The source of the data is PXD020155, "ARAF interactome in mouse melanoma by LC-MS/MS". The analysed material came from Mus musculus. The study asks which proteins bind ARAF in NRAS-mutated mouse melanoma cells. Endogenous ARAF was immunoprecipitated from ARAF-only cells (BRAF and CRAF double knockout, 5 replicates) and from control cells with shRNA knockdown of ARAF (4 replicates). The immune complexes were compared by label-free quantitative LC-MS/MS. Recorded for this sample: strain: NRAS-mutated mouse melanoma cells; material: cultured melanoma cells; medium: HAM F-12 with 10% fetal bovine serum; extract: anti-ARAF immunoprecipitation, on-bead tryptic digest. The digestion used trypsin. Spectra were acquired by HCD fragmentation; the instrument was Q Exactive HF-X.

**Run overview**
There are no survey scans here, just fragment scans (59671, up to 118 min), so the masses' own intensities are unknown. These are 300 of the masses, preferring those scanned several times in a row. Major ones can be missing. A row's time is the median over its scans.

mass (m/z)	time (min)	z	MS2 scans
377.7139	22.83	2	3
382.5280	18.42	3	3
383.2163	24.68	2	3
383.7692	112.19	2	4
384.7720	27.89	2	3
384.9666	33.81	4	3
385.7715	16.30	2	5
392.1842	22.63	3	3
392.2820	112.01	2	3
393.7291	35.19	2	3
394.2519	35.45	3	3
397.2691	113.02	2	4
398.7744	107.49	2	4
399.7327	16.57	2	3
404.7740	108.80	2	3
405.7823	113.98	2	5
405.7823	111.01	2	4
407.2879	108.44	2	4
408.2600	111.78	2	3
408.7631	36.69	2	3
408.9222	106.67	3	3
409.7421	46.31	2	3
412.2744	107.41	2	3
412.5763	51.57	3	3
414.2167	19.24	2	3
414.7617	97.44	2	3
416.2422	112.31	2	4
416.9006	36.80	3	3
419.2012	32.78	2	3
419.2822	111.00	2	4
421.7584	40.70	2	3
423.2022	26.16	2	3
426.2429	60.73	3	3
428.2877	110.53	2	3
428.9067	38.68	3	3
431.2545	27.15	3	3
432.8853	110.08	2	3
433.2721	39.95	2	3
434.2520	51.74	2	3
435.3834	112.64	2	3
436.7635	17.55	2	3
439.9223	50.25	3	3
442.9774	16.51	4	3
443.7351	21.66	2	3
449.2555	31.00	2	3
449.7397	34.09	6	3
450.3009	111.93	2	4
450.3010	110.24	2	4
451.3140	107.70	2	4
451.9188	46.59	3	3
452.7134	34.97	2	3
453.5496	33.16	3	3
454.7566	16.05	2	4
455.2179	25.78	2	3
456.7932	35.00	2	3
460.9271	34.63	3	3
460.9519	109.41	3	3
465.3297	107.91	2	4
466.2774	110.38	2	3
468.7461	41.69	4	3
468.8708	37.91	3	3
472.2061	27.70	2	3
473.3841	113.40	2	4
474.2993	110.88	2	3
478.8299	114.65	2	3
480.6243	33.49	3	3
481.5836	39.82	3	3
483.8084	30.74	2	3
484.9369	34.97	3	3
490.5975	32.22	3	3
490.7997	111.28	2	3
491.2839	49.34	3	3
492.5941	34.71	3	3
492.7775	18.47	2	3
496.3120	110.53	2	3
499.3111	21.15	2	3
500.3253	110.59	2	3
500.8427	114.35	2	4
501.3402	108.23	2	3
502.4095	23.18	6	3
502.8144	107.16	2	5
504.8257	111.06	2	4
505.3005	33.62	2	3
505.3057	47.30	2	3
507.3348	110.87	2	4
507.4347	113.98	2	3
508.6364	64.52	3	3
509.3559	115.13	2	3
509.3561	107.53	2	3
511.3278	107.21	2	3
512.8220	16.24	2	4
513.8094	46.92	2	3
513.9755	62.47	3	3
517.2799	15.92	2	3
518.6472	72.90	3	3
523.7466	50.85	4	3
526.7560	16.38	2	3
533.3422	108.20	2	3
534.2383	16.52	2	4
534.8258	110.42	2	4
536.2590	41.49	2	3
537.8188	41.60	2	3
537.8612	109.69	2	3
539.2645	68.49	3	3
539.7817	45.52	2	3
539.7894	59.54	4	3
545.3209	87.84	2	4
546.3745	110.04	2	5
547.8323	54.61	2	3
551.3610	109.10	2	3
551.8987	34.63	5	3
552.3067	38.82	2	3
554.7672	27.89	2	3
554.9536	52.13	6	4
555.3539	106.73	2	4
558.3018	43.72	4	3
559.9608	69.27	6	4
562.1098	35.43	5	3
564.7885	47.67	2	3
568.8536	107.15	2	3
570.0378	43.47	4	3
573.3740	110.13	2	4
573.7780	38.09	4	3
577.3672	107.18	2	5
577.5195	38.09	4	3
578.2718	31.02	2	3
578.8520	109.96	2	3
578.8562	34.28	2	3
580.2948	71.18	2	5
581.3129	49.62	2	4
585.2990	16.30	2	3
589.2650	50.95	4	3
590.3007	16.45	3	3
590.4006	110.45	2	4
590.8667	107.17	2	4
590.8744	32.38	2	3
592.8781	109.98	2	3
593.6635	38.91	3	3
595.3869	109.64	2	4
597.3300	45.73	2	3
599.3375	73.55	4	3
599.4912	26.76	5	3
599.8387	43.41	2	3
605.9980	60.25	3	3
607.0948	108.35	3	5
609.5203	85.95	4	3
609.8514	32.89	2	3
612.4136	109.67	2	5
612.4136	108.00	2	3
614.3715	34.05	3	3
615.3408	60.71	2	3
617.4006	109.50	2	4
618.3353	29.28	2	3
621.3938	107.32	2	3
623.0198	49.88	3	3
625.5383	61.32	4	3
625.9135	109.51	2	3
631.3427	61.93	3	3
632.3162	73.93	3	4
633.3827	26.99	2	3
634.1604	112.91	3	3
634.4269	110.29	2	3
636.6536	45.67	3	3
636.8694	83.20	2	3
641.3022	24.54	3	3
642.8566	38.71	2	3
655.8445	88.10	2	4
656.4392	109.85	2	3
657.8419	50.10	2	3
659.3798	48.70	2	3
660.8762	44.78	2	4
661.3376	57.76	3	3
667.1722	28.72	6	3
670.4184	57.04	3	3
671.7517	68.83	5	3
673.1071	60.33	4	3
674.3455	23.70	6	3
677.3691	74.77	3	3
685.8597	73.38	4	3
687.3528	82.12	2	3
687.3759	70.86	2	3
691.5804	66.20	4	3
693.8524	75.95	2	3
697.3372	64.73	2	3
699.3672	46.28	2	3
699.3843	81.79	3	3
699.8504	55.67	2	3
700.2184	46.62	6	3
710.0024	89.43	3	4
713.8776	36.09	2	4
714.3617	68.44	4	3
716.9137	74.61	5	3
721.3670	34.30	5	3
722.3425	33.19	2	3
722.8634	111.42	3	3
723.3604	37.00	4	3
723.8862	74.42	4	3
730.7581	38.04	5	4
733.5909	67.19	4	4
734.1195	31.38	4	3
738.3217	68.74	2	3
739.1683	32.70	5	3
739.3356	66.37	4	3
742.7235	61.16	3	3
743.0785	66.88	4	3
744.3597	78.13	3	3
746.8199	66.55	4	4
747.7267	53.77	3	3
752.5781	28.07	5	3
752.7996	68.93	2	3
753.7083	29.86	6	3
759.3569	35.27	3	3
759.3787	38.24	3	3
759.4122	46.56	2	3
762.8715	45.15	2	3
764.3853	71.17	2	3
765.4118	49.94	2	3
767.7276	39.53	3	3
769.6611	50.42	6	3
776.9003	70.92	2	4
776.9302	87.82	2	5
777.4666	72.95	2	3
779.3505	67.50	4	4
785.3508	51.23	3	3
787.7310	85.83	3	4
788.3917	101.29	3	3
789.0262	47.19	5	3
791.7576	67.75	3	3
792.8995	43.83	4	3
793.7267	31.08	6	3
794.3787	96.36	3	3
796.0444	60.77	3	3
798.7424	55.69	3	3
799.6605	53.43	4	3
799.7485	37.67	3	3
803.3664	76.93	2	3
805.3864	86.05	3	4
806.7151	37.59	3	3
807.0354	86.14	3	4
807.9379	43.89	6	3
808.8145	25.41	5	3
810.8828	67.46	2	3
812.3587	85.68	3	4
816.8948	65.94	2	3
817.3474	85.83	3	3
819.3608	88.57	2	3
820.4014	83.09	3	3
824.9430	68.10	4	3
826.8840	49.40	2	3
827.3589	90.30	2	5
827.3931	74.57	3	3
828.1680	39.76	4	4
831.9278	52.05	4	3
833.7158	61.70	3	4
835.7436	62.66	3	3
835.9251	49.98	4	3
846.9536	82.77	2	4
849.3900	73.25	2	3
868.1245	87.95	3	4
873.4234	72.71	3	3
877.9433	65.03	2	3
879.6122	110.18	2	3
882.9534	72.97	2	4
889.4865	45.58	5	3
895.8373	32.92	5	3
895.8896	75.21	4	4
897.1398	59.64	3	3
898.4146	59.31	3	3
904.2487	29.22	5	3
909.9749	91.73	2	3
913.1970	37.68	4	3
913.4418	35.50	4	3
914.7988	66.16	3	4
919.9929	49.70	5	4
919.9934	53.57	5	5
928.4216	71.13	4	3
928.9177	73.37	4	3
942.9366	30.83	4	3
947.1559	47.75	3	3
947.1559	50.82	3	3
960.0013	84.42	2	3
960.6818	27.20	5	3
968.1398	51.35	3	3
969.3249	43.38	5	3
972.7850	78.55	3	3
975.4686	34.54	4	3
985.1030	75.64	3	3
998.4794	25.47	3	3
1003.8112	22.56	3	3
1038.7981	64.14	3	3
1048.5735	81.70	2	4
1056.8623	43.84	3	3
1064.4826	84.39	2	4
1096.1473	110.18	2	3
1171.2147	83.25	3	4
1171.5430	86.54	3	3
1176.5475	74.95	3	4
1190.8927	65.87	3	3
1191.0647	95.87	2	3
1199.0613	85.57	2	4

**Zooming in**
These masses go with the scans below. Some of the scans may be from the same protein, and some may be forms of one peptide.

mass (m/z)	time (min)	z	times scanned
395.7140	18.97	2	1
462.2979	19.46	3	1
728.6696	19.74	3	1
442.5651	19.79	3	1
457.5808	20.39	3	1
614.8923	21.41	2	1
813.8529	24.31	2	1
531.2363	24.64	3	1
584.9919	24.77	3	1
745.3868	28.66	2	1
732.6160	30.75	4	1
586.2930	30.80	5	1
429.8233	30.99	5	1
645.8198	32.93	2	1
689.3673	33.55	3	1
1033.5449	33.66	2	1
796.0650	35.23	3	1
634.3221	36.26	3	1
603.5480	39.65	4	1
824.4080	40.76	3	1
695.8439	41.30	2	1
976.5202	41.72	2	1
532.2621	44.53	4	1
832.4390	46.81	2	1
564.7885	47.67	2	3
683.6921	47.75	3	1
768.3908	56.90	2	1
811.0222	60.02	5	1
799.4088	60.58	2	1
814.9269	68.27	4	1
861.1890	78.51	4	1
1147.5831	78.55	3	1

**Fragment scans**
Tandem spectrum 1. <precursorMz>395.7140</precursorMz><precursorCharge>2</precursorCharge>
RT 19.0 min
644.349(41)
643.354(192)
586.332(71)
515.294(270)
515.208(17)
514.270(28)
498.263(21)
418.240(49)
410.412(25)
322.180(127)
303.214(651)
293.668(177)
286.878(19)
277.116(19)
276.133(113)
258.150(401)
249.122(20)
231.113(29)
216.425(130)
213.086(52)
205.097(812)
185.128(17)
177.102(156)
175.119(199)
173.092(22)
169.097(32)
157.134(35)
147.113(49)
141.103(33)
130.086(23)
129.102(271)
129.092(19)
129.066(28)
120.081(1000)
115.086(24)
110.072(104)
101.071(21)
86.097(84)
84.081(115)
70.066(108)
Fragment matches: 175.119 = y1+ +R, 303.214 = y2+ +K, 418.240 = y3+ +D, 515.294 = y4+ +P, 258.150 = y4++, 586.332 = y5+ +A, 293.668 = y5++, 643.354 = y6+ +G, 322.180 = y6++, 205.097 = b2+ +FG, 276.133 = b3+ +A, 498.263 = y4-NH3+, 177.102 = a2+, 101.071 = GA-CO internal, 129.066 = GA internal, 141.103 = AP-CO internal, 169.097 = AP internal, 213.086 = PD internal, 70.066 = Imm-P, 84.081 = Imm-K-NH3, 120.081 = Imm-F
Suggested sequence: FGAPDKR
Estimated probability: 99%
Could also be: none found

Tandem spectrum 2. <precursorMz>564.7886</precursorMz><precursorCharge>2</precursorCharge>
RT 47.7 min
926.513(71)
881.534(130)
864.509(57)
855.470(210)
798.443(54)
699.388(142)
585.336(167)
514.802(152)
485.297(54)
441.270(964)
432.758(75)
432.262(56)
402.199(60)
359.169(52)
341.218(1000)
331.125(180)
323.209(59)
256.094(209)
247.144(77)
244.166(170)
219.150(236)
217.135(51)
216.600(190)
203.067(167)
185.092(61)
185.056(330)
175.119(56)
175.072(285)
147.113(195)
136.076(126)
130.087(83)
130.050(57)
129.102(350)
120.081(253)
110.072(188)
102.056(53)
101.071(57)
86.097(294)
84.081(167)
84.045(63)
Fragment matches: 147.113 = y1+ +K, 244.166 = y2+ +P, 341.218 = y3+ +P, 585.336 = y5+ +PF, 699.388 = y6+ +N, 798.443 = y7+ +V, 855.470 = y8+ +G, 926.513 = y9+ +A, 203.067 = b2+ +DS, 331.125 = b4+ +AG, 129.102 = y1-H2O+, 130.087 = y1-NH3+, 323.209 = y3-H2O+, 185.056 = b2-H2O+, 256.094 = b3-H2O+, 175.072 = a2+, 359.169 = NPF internal, 84.081 = Imm-K-NH3, 120.081 = Imm-F
Suggested sequence: DSAGVNPFPPK
Estimated probability: 99%
Could also be: none found

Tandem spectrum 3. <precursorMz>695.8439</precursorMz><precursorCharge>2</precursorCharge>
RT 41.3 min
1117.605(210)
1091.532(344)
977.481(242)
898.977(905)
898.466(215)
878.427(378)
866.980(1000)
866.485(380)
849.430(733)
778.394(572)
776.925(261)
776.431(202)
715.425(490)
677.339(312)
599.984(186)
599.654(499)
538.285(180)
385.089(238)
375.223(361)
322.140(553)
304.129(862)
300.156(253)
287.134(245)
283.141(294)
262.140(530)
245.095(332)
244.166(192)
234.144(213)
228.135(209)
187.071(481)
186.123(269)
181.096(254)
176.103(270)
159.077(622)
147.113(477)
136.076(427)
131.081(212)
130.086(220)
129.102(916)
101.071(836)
Fragment matches: 147.113 = y1+ +K, 234.144 = y2+ +S, 677.339 = y6+, 778.394 = y7+ +T, 849.430 = y8+ +A, 977.481 = y9+ +Q, 1091.532 = y10+ +N, 187.071 = b2+ +DA, 300.156 = b3+ +L, 129.102 = y1-H2O+, 130.086 = y1-NH3+, 159.077 = a2+, 101.071 = Imm-Q
Suggested sequence: DALNQATSQVESK
Estimated probability: 99%
Could also be: none found

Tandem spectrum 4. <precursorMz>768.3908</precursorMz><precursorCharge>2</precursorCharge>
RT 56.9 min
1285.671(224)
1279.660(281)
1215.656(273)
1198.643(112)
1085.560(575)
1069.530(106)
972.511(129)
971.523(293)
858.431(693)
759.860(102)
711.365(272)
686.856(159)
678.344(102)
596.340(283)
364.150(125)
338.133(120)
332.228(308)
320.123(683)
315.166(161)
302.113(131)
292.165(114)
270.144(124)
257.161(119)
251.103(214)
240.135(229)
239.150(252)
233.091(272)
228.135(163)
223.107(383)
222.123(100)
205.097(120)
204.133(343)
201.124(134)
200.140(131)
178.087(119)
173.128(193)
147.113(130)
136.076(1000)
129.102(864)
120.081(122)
Fragment matches: 147.113 = y1+ +K, 204.133 = y2+ +G, 332.228 = y3+ +K, 596.340 = y5+ +TY, 711.365 = y6+ +D, 858.431 = y7+ +F, 971.523 = y8+ +L, 1085.560 = y9+ +N, 1198.643 = y10+ +L, 1285.671 = y11+ +S, 686.856 = y12++ +S, 251.103 = b2+ +YS, 338.133 = b3+ +S, 678.344 = b6+ +LNL, 129.102 = y1-H2O+, 233.091 = b2-H2O+, 320.123 = b3-H2O+, 223.107 = a2+, 173.128 = SL-CO internal, 200.140 = LN-CO internal, 201.124 = SL internal, 228.135 = LN internal, 292.165 = YK internal, 315.166 = SLN internal, 364.150 = FDT internal, 120.081 = Imm-F, 136.076 = Imm-Y
Suggested sequence: YSSLNLFDTYKGK
Estimated probability: 99%
Could also be: none found

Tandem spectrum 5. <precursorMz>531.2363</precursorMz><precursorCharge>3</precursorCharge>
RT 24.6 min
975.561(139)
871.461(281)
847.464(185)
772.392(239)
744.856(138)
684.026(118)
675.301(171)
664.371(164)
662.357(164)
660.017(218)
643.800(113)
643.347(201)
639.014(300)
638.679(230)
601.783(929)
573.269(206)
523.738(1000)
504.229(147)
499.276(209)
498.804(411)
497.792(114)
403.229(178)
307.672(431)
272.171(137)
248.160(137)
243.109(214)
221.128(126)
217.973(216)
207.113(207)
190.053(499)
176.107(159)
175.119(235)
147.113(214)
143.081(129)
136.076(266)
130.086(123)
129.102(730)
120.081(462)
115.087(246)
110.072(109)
Fragment matches: 175.119 = y1+ +R, 272.171 = y2+ +P, 307.672 = y5++ +GER, 523.738 = y9++, 573.269 = y10++ +V, 601.783 = y11++ +G, 675.301 = y12++ +M[Oxidation], 243.109 = b3+ +AGN
Suggested sequence: AGNM[Oxidation]GVGMEDGERPR
Estimated probability: 99%
Could also be: none found

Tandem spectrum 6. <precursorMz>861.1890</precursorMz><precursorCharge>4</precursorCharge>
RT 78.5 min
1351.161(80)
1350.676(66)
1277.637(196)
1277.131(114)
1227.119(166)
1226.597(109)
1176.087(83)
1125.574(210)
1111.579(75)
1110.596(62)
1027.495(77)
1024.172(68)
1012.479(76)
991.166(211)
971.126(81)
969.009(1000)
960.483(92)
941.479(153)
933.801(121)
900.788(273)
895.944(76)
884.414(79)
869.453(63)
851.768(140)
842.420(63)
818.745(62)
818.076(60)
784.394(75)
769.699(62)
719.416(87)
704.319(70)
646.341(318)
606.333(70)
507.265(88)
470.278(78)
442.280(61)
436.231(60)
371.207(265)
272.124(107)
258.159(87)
Fragment matches: 842.420 = y15++, 969.009 = y17++ +PR, 646.341 = y17+++, 1125.574 = y20++ +PTD, 1176.087 = y21++ +T, 784.394 = y21+++, 1226.597 = y22++ +T, 818.076 = y22+++, 1277.131 = y23++ +T, 851.768 = y23+++, 1350.676 = y24++ +F, 900.788 = y24+++, 933.801 = y25+++ +V, 991.166 = y27+++ +GD, 1024.172 = y28+++ +V, 371.207 = b3+ +LAW, 470.278 = b4+ +V, 960.483 = y17-NH3++, 442.280 = a4+, 272.124 = VGD internal, 1277.637 = y23++ isotope
Suggested sequence: LAWVGDVFTTTPTDPRPLTSPLRQAADEEEK at M+1
Estimated probability: 90%
Could also be: none found

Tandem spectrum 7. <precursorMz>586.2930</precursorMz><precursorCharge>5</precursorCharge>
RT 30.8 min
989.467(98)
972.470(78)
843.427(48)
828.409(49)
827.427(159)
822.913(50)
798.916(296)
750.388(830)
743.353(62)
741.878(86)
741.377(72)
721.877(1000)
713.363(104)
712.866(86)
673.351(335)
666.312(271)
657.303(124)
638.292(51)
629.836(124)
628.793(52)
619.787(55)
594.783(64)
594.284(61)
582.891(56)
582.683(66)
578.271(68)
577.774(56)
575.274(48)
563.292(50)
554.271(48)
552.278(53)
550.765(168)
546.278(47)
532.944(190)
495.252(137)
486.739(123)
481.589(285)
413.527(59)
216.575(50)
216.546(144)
Fragment matches: 563.292 = y4+, 989.467 = y8+, 629.836 = y10++ +LR, 673.351 = y11++ +S, 721.877 = y12++ +P, 481.589 = y12+++, 750.388 = y13++ +G, 798.916 = y14++ +P, 532.944 = y14+++, 827.427 = y15++ +G, 843.427 = b8+, 972.470 = b9+ +E, 486.739 = b9++, 550.765 = b10++ +Q, 594.284 = b11++ +S, 666.312 = b13++ +SG, 743.353 = b15++ +PG, 712.866 = y12-H2O++, 713.363 = y12-NH3++, 741.377 = y13-H2O++, 741.878 = y13-NH3++, 628.793 = b12-H2O++, 657.303 = b13-H2O++, 582.683 = p-H2O^5, 582.891 = p-NH3^5, 594.783 = b11++ isotope
Suggested sequence: AAKERESAEQSSGPGPSLRPQNSTTWR
Estimated probability: 90%
Could also be: none found

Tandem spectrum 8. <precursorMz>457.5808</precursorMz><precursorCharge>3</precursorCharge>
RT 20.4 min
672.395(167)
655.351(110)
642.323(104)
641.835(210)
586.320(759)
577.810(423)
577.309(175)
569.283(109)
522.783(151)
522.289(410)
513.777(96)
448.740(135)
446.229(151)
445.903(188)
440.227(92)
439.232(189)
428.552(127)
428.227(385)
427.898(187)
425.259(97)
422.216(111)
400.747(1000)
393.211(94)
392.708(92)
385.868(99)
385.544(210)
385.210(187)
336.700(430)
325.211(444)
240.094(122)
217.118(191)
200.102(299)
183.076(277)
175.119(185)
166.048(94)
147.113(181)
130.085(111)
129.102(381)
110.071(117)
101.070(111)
Fragment matches: 175.119 = y1+ +R, 672.395 = y5+, 336.700 = y5++, 400.747 = y6++ +K, 522.289 = y8++ +QD, 586.320 = y9++ +Q, 200.102 = b2+ +AQ, 513.777 = y8-NH3++, 577.309 = y9-H2O++, 577.810 = y9-NH3++, 641.835 = y10-NH3++, 183.076 = b2-NH3+, 101.070 = Imm-Q
Suggested sequence: AQQQDKPPRFR
Estimated probability: 99%
Could also be: none found

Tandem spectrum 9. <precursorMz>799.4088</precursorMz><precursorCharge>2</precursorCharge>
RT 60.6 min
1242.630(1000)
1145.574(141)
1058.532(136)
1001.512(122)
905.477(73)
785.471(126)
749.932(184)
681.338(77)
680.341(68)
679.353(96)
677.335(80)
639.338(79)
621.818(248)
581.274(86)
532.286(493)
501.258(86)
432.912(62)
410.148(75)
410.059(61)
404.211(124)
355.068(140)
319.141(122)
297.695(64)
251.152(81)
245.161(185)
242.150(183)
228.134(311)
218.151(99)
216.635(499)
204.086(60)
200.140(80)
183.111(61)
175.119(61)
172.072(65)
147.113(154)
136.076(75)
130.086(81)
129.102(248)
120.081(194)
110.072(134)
Fragment matches: 175.119 = y1+ +R, 532.286 = y4+ +PPY, 679.353 = y5+ +F, 1001.512 = y8+ +PPQ, 501.258 = y8++, 1058.532 = y9+ +G, 1145.574 = y10+ +S, 1242.630 = y11+ +P, 621.818 = y11++, 228.134 = b3+ +GGL, 677.335 = b8-NH3+, 200.140 = a3+, 242.150 = LQ internal, 120.081 = Imm-F, 136.076 = Imm-Y
Suggested sequence: GGLQPSGPPQFPPYR
Estimated probability: 99%
Could also be: none found

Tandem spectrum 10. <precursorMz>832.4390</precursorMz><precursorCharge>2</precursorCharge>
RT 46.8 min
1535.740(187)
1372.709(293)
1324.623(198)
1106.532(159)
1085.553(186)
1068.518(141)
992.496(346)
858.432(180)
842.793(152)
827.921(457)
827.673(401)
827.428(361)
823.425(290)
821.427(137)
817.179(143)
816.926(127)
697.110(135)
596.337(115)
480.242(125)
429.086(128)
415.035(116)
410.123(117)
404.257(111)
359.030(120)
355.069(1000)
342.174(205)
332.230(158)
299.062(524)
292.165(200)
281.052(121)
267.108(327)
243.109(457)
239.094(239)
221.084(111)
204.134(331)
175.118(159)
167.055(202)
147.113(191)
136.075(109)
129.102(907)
Against scan 4, the neutral mass is about 128.10 Da heavier. Recurring here: scan 4's y1+, y2+, y3+, y5+, y7+ and y9+.
Fragment matches: 147.113 = y1+ +K, 204.134 = y2+ +G, 332.230 = y3+ +K, 596.337 = y5+ +TY, 858.432 = y7+ +FD, 1085.553 = y9+ +NL, 1372.709 = y12+ +SSL, 292.165 = b2+ +KY, 1068.518 = b9+, 129.102 = y1-H2O+, 823.425 = p-H2O++, 136.075 = Imm-Y
Suggested sequence: KYSSLNLFDTYKGK
Estimated probability: 99%
Could also be: none found

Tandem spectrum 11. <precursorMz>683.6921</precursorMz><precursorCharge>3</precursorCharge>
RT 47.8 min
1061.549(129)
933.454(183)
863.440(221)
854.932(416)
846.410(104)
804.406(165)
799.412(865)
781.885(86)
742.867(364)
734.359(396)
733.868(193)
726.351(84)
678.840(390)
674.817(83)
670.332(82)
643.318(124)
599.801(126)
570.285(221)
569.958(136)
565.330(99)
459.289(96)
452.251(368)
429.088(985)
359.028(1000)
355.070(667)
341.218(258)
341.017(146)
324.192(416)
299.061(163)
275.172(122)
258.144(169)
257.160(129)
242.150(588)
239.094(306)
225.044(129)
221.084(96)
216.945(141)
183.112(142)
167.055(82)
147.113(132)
Fragment matches: 147.113 = y1+ +K, 275.172 = y2+ +Q, 459.289 = y4+ +AL, 804.406 = y7+ +SEE, 933.454 = y8+ +E, 1061.549 = y9+ +K, 599.801 = y10++ +H, 643.318 = y11++ +S, 678.840 = y12++ +A, 742.867 = y13++ +Q, 799.412 = y14++ +L, 863.440 = y15++ +Q, 324.192 = b3+ +[Gln->pyro-Glu]-QVL, 452.251 = b4+ +Q, 565.330 = b5+ +L, 257.160 = y2-H2O+, 258.144 = y2-NH3+, 670.332 = y12-NH3++, 733.868 = y13-H2O++, 734.359 = y13-NH3++, 854.932 = y15-NH3++, 183.112 = a2+, 242.150 = LQ internal, 341.218 = VLQ internal
Suggested sequence: [Gln->pyro-Glu]-QVLQLQASHKESEEALQK
Estimated probability: 99%
Could also be: none found

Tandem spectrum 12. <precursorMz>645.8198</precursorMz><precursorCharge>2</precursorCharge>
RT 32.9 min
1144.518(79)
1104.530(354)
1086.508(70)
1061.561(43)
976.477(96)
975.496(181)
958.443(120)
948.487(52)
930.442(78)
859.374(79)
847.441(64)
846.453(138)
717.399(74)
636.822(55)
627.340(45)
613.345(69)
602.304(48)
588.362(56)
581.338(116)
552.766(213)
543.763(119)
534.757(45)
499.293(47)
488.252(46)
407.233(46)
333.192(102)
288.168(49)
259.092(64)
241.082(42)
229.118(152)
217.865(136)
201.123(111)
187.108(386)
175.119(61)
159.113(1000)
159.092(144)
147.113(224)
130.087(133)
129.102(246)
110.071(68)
Fragment matches: 147.113 = y1+ +K, 333.192 = y2+ +W, 588.362 = y4+ +RV, 717.399 = y5+ +E, 846.453 = y6+ +E, 975.496 = y7+ +E, 488.252 = y7++, 1104.530 = y8+ +E, 552.766 = y8++, 602.304 = y9++ +V, 187.108 = b2+ +SV, 859.374 = b7+, 958.443 = b8+ +V, 1144.518 = b9+ +W, 129.102 = y1-H2O+, 130.087 = y1-NH3+, 1086.508 = y8-H2O+, 543.763 = y8-H2O++, 159.113 = a2+, 636.822 = p-H2O++, 201.123 = VE-CO internal, 229.118 = VE internal, 241.082 = EE-H2O internal, 259.092 = EE internal, 159.092 = Imm-W
Suggested sequence: SVEEEERVWK
Estimated probability: 99%
Could also be: none found

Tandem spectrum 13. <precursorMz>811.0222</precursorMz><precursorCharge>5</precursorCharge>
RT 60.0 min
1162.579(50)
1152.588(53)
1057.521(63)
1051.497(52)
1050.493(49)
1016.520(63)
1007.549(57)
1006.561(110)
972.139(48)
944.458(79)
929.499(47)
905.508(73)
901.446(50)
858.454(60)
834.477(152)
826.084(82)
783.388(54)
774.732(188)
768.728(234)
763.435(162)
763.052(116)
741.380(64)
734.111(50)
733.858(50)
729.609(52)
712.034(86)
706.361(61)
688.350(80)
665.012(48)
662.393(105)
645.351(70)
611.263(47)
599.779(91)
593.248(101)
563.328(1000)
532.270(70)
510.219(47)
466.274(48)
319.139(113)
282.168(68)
Fragment matches: 466.274 = y4+, 563.328 = y5+ +P, 282.168 = y5++, 662.393 = y6+ +V, 763.435 = y7+ +T, 834.477 = y8+ +A, 905.508 = y9+ +A, 1006.561 = y10+ +T, 599.779 = b11++, 688.350 = b20+++, 712.034 = b21+++ +A, 774.732 = b23+++ +ST, 826.084 = b25+++ +PG, 858.454 = b26+++ +P, 901.446 = b27+++ +E, 944.458 = b28+++ +E, 1152.588 = b23-H2O++, 510.219 = PGPEE internal, 611.263 = PGPEET internal
Suggested sequence: QERENAARGADGKPPSLTLAASTPGPEETLTAATVPPPPR
Estimated probability: 90%
Could also be: none found

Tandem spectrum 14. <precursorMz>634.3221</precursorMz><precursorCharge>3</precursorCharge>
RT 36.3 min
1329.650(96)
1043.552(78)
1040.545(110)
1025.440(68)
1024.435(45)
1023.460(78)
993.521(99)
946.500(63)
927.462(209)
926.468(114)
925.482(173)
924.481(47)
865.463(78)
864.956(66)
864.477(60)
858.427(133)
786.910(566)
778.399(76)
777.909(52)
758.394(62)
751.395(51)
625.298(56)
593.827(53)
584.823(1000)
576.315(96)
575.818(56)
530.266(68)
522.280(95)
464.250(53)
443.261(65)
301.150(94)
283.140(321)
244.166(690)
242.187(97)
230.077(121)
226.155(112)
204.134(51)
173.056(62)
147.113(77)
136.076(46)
Fragment matches: 147.113 = y1+ +K, 244.166 = y2+ +P, 464.250 = y4+ +GY, 946.500 = y9+, 1043.552 = y10+ +P, 522.280 = y10++, 758.394 = y14++, 786.910 = y15++ +G, 864.956 = y17++ +GV, 173.056 = b2+ +GD, 230.077 = b3+ +G, 226.155 = y2-H2O+, 777.909 = y15-H2O++, 778.399 = y15-NH3++, 625.298 = b13-H2O++, 301.150 = GVGS internal, 136.076 = Imm-Y, 865.463 = y17++ isotope
Suggested sequence: GDGVGSTRQPPSQGLGYPK
Estimated probability: 99%
Could also be: none found

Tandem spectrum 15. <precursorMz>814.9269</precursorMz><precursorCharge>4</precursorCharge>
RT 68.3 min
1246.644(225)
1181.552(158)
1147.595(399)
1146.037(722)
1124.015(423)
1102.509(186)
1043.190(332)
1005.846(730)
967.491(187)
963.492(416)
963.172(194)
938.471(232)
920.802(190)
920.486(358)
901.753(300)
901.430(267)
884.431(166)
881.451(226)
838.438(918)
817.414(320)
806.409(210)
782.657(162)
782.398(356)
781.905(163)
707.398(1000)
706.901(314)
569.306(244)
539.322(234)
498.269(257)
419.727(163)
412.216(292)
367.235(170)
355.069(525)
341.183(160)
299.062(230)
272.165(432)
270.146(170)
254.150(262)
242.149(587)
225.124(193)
Fragment matches: 1147.595 = y10+, 1246.644 = y11+ +V, 781.905 = y14++ +TSQ, 817.414 = y15++ +A, 881.451 = y16++ +Q, 938.471 = y17++ +N, 963.172 = y26+++, 1005.846 = y27+++ +Q, 242.149 = b2+ +LQ, 272.165 = y5-H2O++, 225.124 = b2-NH3+
Suggested sequence: LQQENSILRDALNQATSQVESKQNTELAK
Estimated probability: 90%
Could also be: none found

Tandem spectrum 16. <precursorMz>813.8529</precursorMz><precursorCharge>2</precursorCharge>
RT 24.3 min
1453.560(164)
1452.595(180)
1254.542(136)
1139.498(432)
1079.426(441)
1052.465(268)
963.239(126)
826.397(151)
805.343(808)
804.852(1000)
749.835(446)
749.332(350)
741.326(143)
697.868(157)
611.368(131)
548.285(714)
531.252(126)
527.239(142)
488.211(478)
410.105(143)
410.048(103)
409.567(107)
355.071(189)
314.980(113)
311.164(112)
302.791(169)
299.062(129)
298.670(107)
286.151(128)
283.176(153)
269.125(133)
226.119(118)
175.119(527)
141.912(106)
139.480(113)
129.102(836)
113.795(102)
Fragment matches: 175.119 = y1+ +R, 548.285 = y4+ +PFE, 1052.465 = y10+, 1139.498 = y11+ +S, 749.332 = y14++ +RSD, 286.151 = b2+ +ER, 488.211 = b4+ +SD, 1079.426 = b11+, 1452.595 = b14+ +PFE, 531.252 = y4-NH3+, 269.125 = b2-NH3+, 804.852 = p-H2O++, 805.343 = p-NH3++, 749.835 = y14++ isotope
Suggested sequence: ERSDSGGSSSEPFER
Estimated probability: 99%
Could also be: none found

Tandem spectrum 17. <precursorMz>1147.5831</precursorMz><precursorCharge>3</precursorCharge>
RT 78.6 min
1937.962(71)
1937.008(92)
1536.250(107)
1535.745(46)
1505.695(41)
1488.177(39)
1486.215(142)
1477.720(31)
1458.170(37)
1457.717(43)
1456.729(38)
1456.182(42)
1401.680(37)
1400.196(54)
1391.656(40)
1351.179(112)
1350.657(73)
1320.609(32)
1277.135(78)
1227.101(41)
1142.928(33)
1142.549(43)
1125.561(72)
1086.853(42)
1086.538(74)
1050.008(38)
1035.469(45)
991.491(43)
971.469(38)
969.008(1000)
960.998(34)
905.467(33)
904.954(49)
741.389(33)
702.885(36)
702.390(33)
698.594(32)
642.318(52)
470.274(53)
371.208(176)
Fragment matches: 1937.008 = y17+, 969.008 = y17++, 1125.561 = y20++ +PTD, 1277.135 = y23++ +TTT, 1350.657 = y24++ +F, 1400.196 = y25++ +V, 1457.717 = y26++ +D, 1486.215 = y27++ +G, 1535.745 = y28++ +V, 371.208 = b3+ +LAW, 470.274 = b4+ +V, 642.318 = b6+ +GD, 741.389 = b7+ +V, 1477.720 = y27-NH3++, 1536.250 = y28++ isotope
Suggested sequence: LAWVGDVFTTTPTDPRPLTSPLRQAADEEEK
Estimated probability: 90%
Could also be: none found

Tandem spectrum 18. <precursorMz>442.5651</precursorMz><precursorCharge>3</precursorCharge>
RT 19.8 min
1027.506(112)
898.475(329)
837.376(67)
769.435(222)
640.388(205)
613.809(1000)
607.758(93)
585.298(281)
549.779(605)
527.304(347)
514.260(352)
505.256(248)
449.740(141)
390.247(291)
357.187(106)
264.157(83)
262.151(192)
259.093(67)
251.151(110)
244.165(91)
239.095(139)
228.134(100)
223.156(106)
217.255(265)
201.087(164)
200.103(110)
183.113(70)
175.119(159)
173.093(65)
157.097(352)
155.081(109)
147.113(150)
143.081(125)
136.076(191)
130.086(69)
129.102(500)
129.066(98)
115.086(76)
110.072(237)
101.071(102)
Fragment matches: 175.119 = y1+ +R, 262.151 = y2+ +S, 390.247 = y3+ +K, 527.304 = y4+ +H, 264.157 = y4++, 640.388 = y5+ +L, 769.435 = y6+ +E, 898.475 = y7+ +E, 449.740 = y7++, 1027.506 = y8+ +E, 514.260 = y8++, 549.779 = y9++ +A, 585.298 = y10++ +A, 613.809 = y11++ +G, 157.097 = b2+ +VG, 228.134 = b3+ +A, 505.256 = y8-H2O++, 129.102 = a2+, 101.071 = GA-CO internal, 115.086 = AA-CO internal, 129.066 = GA internal, 143.081 = AA internal, 173.093 = AE-CO internal, 200.103 = GAA internal, 201.087 = AE internal, 223.156 = LH-CO internal, 251.151 = LH internal, 259.093 = EE internal, 110.072 = Imm-H
Suggested sequence: VGAAEEELHKSR
Estimated probability: 99%
Could also be: none found

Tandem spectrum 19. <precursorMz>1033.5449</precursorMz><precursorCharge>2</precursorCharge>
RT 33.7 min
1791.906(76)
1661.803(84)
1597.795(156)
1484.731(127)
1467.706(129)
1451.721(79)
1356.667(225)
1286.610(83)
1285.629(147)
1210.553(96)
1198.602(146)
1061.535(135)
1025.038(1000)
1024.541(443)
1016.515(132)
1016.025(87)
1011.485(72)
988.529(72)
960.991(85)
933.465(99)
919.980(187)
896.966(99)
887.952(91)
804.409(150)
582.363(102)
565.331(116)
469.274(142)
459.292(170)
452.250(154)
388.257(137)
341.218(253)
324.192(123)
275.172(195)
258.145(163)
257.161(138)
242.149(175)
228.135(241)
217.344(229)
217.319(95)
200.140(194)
Compared with scan 11, this peptide measures about 17.02 Da heavier. The peaks in common include that scan's y2+, y4+, y7+, y8+ and y9+. Shifted by that mass: that scan's b3+ to 341.218, b4+ to 469.274, b5+ to 582.363.
Fragment matches: 275.172 = y2+ +QK, 388.257 = y3+ +L, 459.292 = y4+ +A, 804.409 = y7+ +SEE, 933.465 = y8+ +E, 1061.535 = y9+ +K, 1198.602 = y10+ +H, 1285.629 = y11+ +S, 1356.667 = y12+ +A, 1484.731 = y13+ +Q, 1597.795 = y14+ +L, 919.980 = y16++ +LQ, 228.135 = b2+ +QV, 341.218 = b3+ +L, 469.274 = b4+ +Q, 582.363 = b5+ +L, 1791.906 = b16+, 257.161 = y2-H2O+, 258.145 = y2-NH3+, 1467.706 = y13-NH3+, 960.991 = y17-NH3++, 324.192 = b3-NH3+, 452.250 = b4-NH3+, 565.331 = b5-NH3+, 988.529 = b9-NH3+, 1661.803 = b15-NH3+, 887.952 = b16-NH3++, 200.140 = a2+, 1024.541 = p-H2O++, 1025.038 = p-NH3++, 242.149 = LQ internal
Suggested sequence: QVLQLQASHKESEEALQK
Estimated probability: 99%
Could also be: none found

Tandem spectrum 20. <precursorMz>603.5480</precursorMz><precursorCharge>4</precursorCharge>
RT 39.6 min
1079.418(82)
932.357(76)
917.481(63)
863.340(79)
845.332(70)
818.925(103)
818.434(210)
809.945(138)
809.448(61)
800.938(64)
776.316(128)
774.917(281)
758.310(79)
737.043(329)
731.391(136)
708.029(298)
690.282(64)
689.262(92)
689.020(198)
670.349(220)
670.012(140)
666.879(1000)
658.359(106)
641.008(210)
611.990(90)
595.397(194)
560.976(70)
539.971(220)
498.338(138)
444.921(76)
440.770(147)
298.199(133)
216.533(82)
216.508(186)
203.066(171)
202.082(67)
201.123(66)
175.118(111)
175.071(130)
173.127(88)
Fragment matches: 175.118 = y1+ +R, 498.338 = y4+ +PLL, 595.397 = y5+ +P, 298.199 = y5++, 666.879 = y11++, 444.921 = y11+++, 731.391 = y12++ +E, 774.917 = y13++ +S, 818.434 = y14++ +S, 776.316 = b8+, 863.340 = b9+ +S, 1079.418 = b11+ +SE, 658.359 = y11-NH3++, 758.310 = b8-H2O+, 845.332 = b9-H2O+, 932.357 = b10-H2O+, 175.071 = SS internal, 202.082 = SGG internal, 203.066 = SD internal
Suggested sequence: ERSDSGGSSSEPFERHAPPLLR
Estimated probability: 90%
Could also be: none found

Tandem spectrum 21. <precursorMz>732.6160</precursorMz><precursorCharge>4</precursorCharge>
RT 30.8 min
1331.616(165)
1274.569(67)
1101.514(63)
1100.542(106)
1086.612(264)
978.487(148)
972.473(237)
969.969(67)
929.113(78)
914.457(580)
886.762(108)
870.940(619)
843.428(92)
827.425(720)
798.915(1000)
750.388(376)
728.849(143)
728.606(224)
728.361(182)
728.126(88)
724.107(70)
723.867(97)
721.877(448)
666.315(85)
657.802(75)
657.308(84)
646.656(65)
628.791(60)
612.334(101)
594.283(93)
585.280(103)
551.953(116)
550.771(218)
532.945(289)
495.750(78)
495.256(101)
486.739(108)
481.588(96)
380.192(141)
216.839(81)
Same neutral mass as scan 7, in a different charge state and at about the same time. The peaks in common include that scan's b11++, b13++, y12++, y12+++, y13++, y14++, y14+++ and y15++.
Fragment matches: 721.877 = y12++, 481.588 = y12+++, 750.388 = y13++ +G, 798.915 = y14++ +P, 532.945 = y14+++, 827.425 = y15++ +G, 551.953 = y15+++, 870.940 = y16++ +S, 914.457 = y17++ +S, 978.487 = y18++ +Q, 843.428 = b8+, 972.473 = b9+ +E, 486.739 = b9++, 1100.542 = b10+ +Q, 550.771 = b10++, 594.283 = b11++ +S, 1331.616 = b13+ +SG, 666.315 = b13++, 585.280 = b11-H2O++, 628.791 = b12-H2O++, 657.308 = b13-H2O++, 657.802 = b13-NH3++, 728.361 = p-NH3++++, 728.606 = p-NH3++++ isotope
Suggested sequence: AAKERESAEQSSGPGPSLRPQNSTTWR
Estimated probability: 90%
Could also be: none found

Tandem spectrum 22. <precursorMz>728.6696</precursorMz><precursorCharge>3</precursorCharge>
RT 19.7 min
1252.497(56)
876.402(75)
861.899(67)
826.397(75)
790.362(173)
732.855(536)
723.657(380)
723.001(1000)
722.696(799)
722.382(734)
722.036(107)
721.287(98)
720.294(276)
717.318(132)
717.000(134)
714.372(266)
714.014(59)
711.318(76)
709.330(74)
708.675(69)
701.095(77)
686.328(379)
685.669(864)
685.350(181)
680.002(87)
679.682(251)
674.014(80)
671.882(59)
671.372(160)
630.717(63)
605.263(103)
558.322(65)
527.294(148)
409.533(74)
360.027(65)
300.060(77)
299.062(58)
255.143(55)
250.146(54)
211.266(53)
Fragment matches: 527.294 = y5+, 732.855 = y16++, 790.362 = y17++ +D, 876.402 = y19++ +GD, 605.263 = b5+, 720.294 = b6+ +D, 255.143 = y2-NH3+, 723.001 = p-NH3+++
Suggested sequence: EFRGDDGRGGGSGGTNHPSAPR
Estimated probability: 60%
Could also be: none found

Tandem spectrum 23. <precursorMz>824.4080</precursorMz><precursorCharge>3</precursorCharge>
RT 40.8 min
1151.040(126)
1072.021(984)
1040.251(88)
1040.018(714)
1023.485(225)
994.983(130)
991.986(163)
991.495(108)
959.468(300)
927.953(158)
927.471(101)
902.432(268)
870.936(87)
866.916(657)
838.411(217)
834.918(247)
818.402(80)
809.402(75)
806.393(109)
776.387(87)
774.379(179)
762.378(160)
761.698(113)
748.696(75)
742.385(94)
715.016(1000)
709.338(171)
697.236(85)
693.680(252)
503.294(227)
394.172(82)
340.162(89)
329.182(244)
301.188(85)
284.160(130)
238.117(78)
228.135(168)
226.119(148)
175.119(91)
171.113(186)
Fragment matches: 175.119 = y1+ +R, 503.294 = y4+ +LSQ, 774.379 = y15++, 838.411 = y17++ +GA, 866.916 = y18++ +G, 902.432 = y19++ +A, 959.468 = y20++ +N, 994.983 = y21++ +A, 1023.485 = y22++ +G, 1072.021 = y23++ +P, 748.696 = y24+++ +T, 1151.040 = y25++ +G, 171.113 = b2+ +AV, 228.135 = b3+ +G, 329.182 = b4+ +T, 742.385 = y15-CH4SO++, 834.918 = y18-CH4SO++, 991.495 = y22-CH4SO++, 1040.018 = y23-CH4SO++, 301.188 = a4+, 818.402 = p-H2O+++, 226.119 = PGA internal, 340.162 = PGAN internal
Suggested sequence: AVGTPGANAGGAGPGISAM[Oxidation]SRGDLSQR
Estimated probability: 90%
Could also be: none found

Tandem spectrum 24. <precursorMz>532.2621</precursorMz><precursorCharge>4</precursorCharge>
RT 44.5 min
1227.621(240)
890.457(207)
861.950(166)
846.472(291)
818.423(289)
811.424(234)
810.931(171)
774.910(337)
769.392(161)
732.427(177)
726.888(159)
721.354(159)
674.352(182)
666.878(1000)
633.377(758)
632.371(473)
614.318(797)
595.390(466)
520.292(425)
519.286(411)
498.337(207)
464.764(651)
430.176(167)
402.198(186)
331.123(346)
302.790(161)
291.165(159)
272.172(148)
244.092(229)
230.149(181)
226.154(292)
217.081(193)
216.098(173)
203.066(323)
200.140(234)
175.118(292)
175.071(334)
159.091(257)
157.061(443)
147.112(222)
Against scan 20, the neutral mass is about 285.14 Da lighter. The peaks in common include scan 20's y1+, y4+, y5+, y11++ and y13++.
Fragment matches: 175.118 = y1+ +R, 498.337 = y4+ +PLL, 595.390 = y5+ +P, 666.878 = y11++, 774.910 = y13++ +SE, 861.950 = y15++ +SS, 890.457 = y16++ +G, 203.066 = b2+ +SD, 175.071 = a2+
Suggested sequence: SDSGGSSSEPFERHAPPLLR
Estimated probability: 90%
Could also be: none found

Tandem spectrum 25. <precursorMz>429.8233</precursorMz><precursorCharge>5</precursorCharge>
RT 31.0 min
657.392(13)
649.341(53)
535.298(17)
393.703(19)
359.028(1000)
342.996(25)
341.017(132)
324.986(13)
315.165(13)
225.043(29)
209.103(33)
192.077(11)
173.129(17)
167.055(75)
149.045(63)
Fragment matches: 315.165 = y3-NH3+
Suggested sequence: MQASYRDHVKEVQQLQGK
Estimated probability: 60%
Could also be: none found

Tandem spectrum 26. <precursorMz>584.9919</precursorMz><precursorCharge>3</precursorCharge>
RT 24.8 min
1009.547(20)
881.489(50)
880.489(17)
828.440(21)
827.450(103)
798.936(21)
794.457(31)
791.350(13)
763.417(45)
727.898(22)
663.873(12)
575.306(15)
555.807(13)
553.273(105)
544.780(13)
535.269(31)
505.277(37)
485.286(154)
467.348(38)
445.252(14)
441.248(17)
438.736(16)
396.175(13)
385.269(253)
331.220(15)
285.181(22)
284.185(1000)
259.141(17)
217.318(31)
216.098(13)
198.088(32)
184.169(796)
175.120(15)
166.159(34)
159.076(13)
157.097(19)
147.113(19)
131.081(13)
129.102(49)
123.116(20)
Against scan 18, the neutral mass is about 427.28 Da heavier. Recurring here: that scan's b2+. Moved by the same mass, divided by the ion's charge: that scan's y8++ to 727.898 (y12++ here), y9++ to 763.417 (y13++ here), y10++ to 798.936 (y14++ here), y11++ to 827.450 (y15++ here).
Fragment matches: 147.113 = y1+ +K, 727.898 = y12++, 763.417 = y13++ +A, 798.936 = y14++ +A, 827.450 = y15++ +G, 157.097 = b2+ +VG, 129.102 = a2+
Suggested sequence: VGAAEEELHKSRVTVK
Estimated probability: 90%
Could also be: none found

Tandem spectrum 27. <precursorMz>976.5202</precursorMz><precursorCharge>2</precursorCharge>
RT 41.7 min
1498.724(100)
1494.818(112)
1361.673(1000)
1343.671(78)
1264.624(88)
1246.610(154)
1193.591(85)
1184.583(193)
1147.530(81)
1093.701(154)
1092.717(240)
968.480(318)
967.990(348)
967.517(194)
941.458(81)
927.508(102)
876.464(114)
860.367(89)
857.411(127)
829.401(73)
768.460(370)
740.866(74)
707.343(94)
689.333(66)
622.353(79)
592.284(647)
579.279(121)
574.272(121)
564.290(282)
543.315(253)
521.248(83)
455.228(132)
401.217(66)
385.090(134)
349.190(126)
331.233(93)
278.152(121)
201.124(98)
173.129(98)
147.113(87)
Fragment matches: 147.113 = y1+ +K, 331.233 = y3+ +AL, 543.315 = y5+ +PD, 768.460 = y7+ +PK, 1494.818 = y14+, 876.464 = y16++ +EQ, 201.124 = b2+ +SL, 860.367 = b8+, 1184.583 = b11+ +PKV, 173.129 = a2+, 967.517 = p-H2O++, 622.353 = PKPDAL internal
Suggested sequence: SLEQGDETPKVPKPDALK
Estimated probability: 90%
Could also be: none found

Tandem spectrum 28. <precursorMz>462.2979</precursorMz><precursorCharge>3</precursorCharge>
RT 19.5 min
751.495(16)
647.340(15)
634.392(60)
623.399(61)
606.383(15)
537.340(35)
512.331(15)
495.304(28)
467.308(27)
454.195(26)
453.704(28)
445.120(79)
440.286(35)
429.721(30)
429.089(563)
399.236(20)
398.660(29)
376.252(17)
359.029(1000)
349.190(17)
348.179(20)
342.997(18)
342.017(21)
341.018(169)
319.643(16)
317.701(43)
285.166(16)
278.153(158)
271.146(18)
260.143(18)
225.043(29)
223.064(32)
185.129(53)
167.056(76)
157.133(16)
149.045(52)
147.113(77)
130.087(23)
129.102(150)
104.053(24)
Fragment matches: 147.113 = y1+ +K, 440.286 = y4+ +PPV, 537.340 = y5+ +P, 634.392 = y6+ +P, 317.701 = y6++, 285.166 = b3+ +RAG, 495.304 = b5+ +PI, 623.399 = b6+ +K, 751.495 = b7+ +K, 376.252 = b7++, 129.102 = y1-H2O+, 130.087 = y1-NH3+, 467.308 = a5+
Suggested sequence: RAGPIKKPPPPVK
Estimated probability: 90%
Could also be: none found

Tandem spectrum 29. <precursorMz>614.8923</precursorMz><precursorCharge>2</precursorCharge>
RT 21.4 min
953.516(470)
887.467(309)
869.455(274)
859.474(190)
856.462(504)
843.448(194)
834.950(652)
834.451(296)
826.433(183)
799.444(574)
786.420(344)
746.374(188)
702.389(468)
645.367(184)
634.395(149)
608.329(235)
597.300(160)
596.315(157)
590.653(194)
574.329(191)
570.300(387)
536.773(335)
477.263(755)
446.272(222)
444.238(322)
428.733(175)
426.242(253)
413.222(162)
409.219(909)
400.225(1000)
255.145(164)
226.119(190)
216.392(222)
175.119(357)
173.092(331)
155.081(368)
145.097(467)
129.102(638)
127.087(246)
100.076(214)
Fragment matches: 634.395 = y6+, 226.119 = b3+ +AGP, 129.102 = y1-H2O+
Suggested sequence: AGPIKKPPPPVK
Estimated probability: 60%
Could also be: none found
Probable second peptide in the scan: ATGGNRTKTPGPGAQSALR [z=3] - 173.092 = b2+, 175.119 = y1+, 446.272 = y4+, 574.329 = y5+, 645.367 = y6+, 702.389 = y7+, 786.420 = b8+, 799.444 = y8+, 856.462 = y9+, 887.467 = b9+, 953.516 = y10+

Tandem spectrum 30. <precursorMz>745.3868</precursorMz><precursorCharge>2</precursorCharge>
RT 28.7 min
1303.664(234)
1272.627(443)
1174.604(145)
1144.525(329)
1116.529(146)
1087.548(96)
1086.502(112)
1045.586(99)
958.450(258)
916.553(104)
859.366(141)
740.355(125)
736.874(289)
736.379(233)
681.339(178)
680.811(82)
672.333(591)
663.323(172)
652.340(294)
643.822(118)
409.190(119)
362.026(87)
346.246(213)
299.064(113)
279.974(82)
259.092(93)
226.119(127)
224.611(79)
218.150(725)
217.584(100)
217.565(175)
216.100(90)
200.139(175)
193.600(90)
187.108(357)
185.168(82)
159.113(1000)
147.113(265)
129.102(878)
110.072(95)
Against scan 12, this peptide measures about 199.13 Da heavier. The peaks in common include scan 12's b2+, b7+, b8+, b9+ and y1+. Shifted by that mass, divided by the ion's charge: that scan's y5+ to 916.553 (y7+ here), y6+ to 1045.586 (y8+ here), y7+ to 1174.604 (y9+ here), y8+ to 1303.664 (y10+ here), y8++ to 652.340 (y10++ here).
Fragment matches: 147.113 = y1+ +K, 218.150 = y2+ +A, 346.246 = y3+ +K, 916.553 = y7+, 1045.586 = y8+ +E, 1174.604 = y9+ +E, 1303.664 = y10+ +E, 652.340 = y10++, 187.108 = b2+ +SV, 859.366 = b7+, 958.450 = b8+ +V, 1144.525 = b9+ +W, 1272.627 = b10+ +K, 672.333 = b11++ +A, 129.102 = y1-H2O+, 200.139 = y2-H2O+, 643.822 = y10-NH3++, 663.323 = b11-H2O++, 159.113 = a2+, 1116.529 = a9+, 736.379 = p-H2O++, 736.874 = p-NH3++, 259.092 = EE internal
Suggested sequence: SVEEEERVWKAK
Estimated probability: 99%
Could also be: none found

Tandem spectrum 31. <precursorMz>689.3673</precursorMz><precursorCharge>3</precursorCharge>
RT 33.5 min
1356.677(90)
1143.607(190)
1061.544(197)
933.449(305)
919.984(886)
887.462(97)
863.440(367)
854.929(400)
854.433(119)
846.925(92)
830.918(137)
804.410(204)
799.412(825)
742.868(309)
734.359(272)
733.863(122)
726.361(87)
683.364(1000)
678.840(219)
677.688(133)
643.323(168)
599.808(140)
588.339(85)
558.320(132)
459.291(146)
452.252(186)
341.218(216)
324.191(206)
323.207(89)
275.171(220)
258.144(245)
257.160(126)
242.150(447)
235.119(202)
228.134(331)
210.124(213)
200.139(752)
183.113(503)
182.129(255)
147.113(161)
Same neutral mass as scan 19, at another charge and at about the same time. The peaks in common include that scan's b3+, y2+, y4+, y7+, y8+, y9+, y12+ and y16++.
Fragment matches: 147.113 = y1+ +K, 275.171 = y2+ +Q, 459.291 = y4+ +AL, 588.339 = y5+ +E, 804.410 = y7+ +SE, 933.449 = y8+ +E, 1061.544 = y9+ +K, 599.808 = y10++ +H, 643.323 = y11++ +S, 1356.677 = y12+ +A, 678.840 = y12++, 742.868 = y13++ +Q, 799.412 = y14++ +L, 863.440 = y15++ +Q, 919.984 = y16++ +L, 228.134 = b2+ +QV, 341.218 = b3+ +L, 257.160 = y2-H2O+, 258.144 = y2-NH3+, 733.863 = y13-H2O++, 734.359 = y13-NH3++, 854.433 = y15-H2O++, 854.929 = y15-NH3++, 210.124 = b2-H2O+, 323.207 = b3-H2O+, 324.191 = b3-NH3+, 452.252 = b4-NH3+, 558.320 = b10-H2O++, 830.918 = b15-H2O++, 887.462 = b16-H2O++, 200.139 = a2+, 683.364 = p-H2O+++, 242.150 = LQ internal
Suggested sequence: QVLQLQASHKESEEALQK
Estimated probability: 99%
Could also be: none found

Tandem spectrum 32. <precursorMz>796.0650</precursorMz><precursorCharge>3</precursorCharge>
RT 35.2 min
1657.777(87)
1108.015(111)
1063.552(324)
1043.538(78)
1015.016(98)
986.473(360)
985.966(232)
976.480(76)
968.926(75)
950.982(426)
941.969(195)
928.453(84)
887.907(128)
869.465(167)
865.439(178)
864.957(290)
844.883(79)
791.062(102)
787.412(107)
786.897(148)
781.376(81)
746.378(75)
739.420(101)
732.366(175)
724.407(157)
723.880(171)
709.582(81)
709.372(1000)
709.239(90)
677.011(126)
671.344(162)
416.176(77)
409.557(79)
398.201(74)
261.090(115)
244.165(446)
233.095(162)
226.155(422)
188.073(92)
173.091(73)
Relative to scan 14, this peptide measures about 485.23 Da heavier. Recurring here: that scan's y2+, y10+, y15++ and y17++.
Fragment matches: 244.165 = y2+ +PK, 1043.538 = y10+, 786.897 = y15++, 864.957 = y17++ +GV, 950.982 = y19++ +GD, 1015.016 = y20++ +K, 1063.552 = y21++ +P, 709.372 = y21+++, 261.090 = b2+ +ME, 226.155 = y2-H2O+, 941.969 = y19-H2O++, 233.095 = a2+, 398.201 = PKGD internal
Suggested sequence: MEPKGDGVGSTRQPPSQGLGYPK
Estimated probability: 90%
Could also be: none found

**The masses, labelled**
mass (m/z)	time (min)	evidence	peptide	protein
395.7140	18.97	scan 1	FGAPDKR	Prrc2a
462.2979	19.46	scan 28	RAGPIKKPPPPVK	Prrc2a
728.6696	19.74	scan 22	EFRGDDGRGGGSGGTNHPSAPR (uncertain)	Prrc2a, if the peptide is right
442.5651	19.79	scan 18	VGAAEEELHKSR	Rrbp1
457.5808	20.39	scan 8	AQQQDKPPRFR	Prrc2a
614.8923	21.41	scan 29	AGPIKKPPPPVK (uncertain)	Prrc2a, if the peptide is right
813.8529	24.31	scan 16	ERSDSGGSSSEPFER	Prrc2a
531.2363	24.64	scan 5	AGNM[Oxidation]GVGMEDGERPR	Prrc2a
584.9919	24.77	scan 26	VGAAEEELHKSRVTVK	Rrbp1
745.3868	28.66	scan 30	SVEEEERVWKAK	Rrbp1
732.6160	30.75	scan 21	AAKERESAEQSSGPGPSLRPQNSTTWR	Prrc2a
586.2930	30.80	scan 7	AAKERESAEQSSGPGPSLRPQNSTTWR	Prrc2a
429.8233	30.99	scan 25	MQASYRDHVKEVQQLQGK (uncertain)	Rrbp1, if the peptide is right
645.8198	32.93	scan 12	SVEEEERVWK	Rrbp1
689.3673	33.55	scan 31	QVLQLQASHKESEEALQK	Rrbp1
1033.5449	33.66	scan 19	QVLQLQASHKESEEALQK	Rrbp1
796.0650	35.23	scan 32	MEPKGDGVGSTRQPPSQGLGYPK	Prrc2a
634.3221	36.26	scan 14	GDGVGSTRQPPSQGLGYPK	Prrc2a
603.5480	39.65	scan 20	ERSDSGGSSSEPFERHAPPLLR	Prrc2a
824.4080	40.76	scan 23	AVGTPGANAGGAGPGISAM[Oxidation]SRGDLSQR	Prrc2a
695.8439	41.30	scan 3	DALNQATSQVESK	Rrbp1
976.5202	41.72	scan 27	SLEQGDETPKVPKPDALK	Prrc2a
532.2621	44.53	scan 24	SDSGGSSSEPFERHAPPLLR	Prrc2a
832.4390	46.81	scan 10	KYSSLNLFDTYKGK	Prrc2a
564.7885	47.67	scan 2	DSAGVNPFPPK	Prrc2a
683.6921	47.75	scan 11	[Gln->pyro-Glu]-QVLQLQASHKESEEALQK	Rrbp1
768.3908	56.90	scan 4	YSSLNLFDTYKGK	Prrc2a
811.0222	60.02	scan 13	QERENAARGADGKPPSLTLAASTPGPEETLTAATVPPPPR	Prrc2a
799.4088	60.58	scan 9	GGLQPSGPPQFPPYR	Prrc2a
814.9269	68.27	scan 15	LQQENSILRDALNQATSQVESKQNTELAK	Rrbp1
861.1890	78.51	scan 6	LAWVGDVFTTTPTDPRPLTSPLRQAADEEEK at M+1	Prrc2a
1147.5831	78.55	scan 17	LAWVGDVFTTTPTDPRPLTSPLRQAADEEEK	Prrc2a

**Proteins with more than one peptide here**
- Scans 1, 2, 4, 5, 6, 7, 8, 9, 10, 13, 14, 16, 17, 20, 21, 23, 24, 27, 28 and 32: 18 peptides of Protein PRRC2A (Prrc2a, Q7TSC1). These scans cover residues 16-29, 182-208, 233-247, 495-501, 615-637, 757-778, 789-819, 947-959, 967-984, 1222-1236, 1243-1253, 1257-1296, 1346-1372 and 1545-1555 of its 2158 residues. Scans 22 and 29 may belong here too.
- Scans 3, 11, 12, 15, 18, 19, 26, 30 and 31: 7 peptides of Ribosome-binding protein 1 (Rrbp1, Q99PL5). These scans cover residues 1001-1029, 1068-1085 and 1347-1374 of its 1605 residues. Scan 25 may belong here too.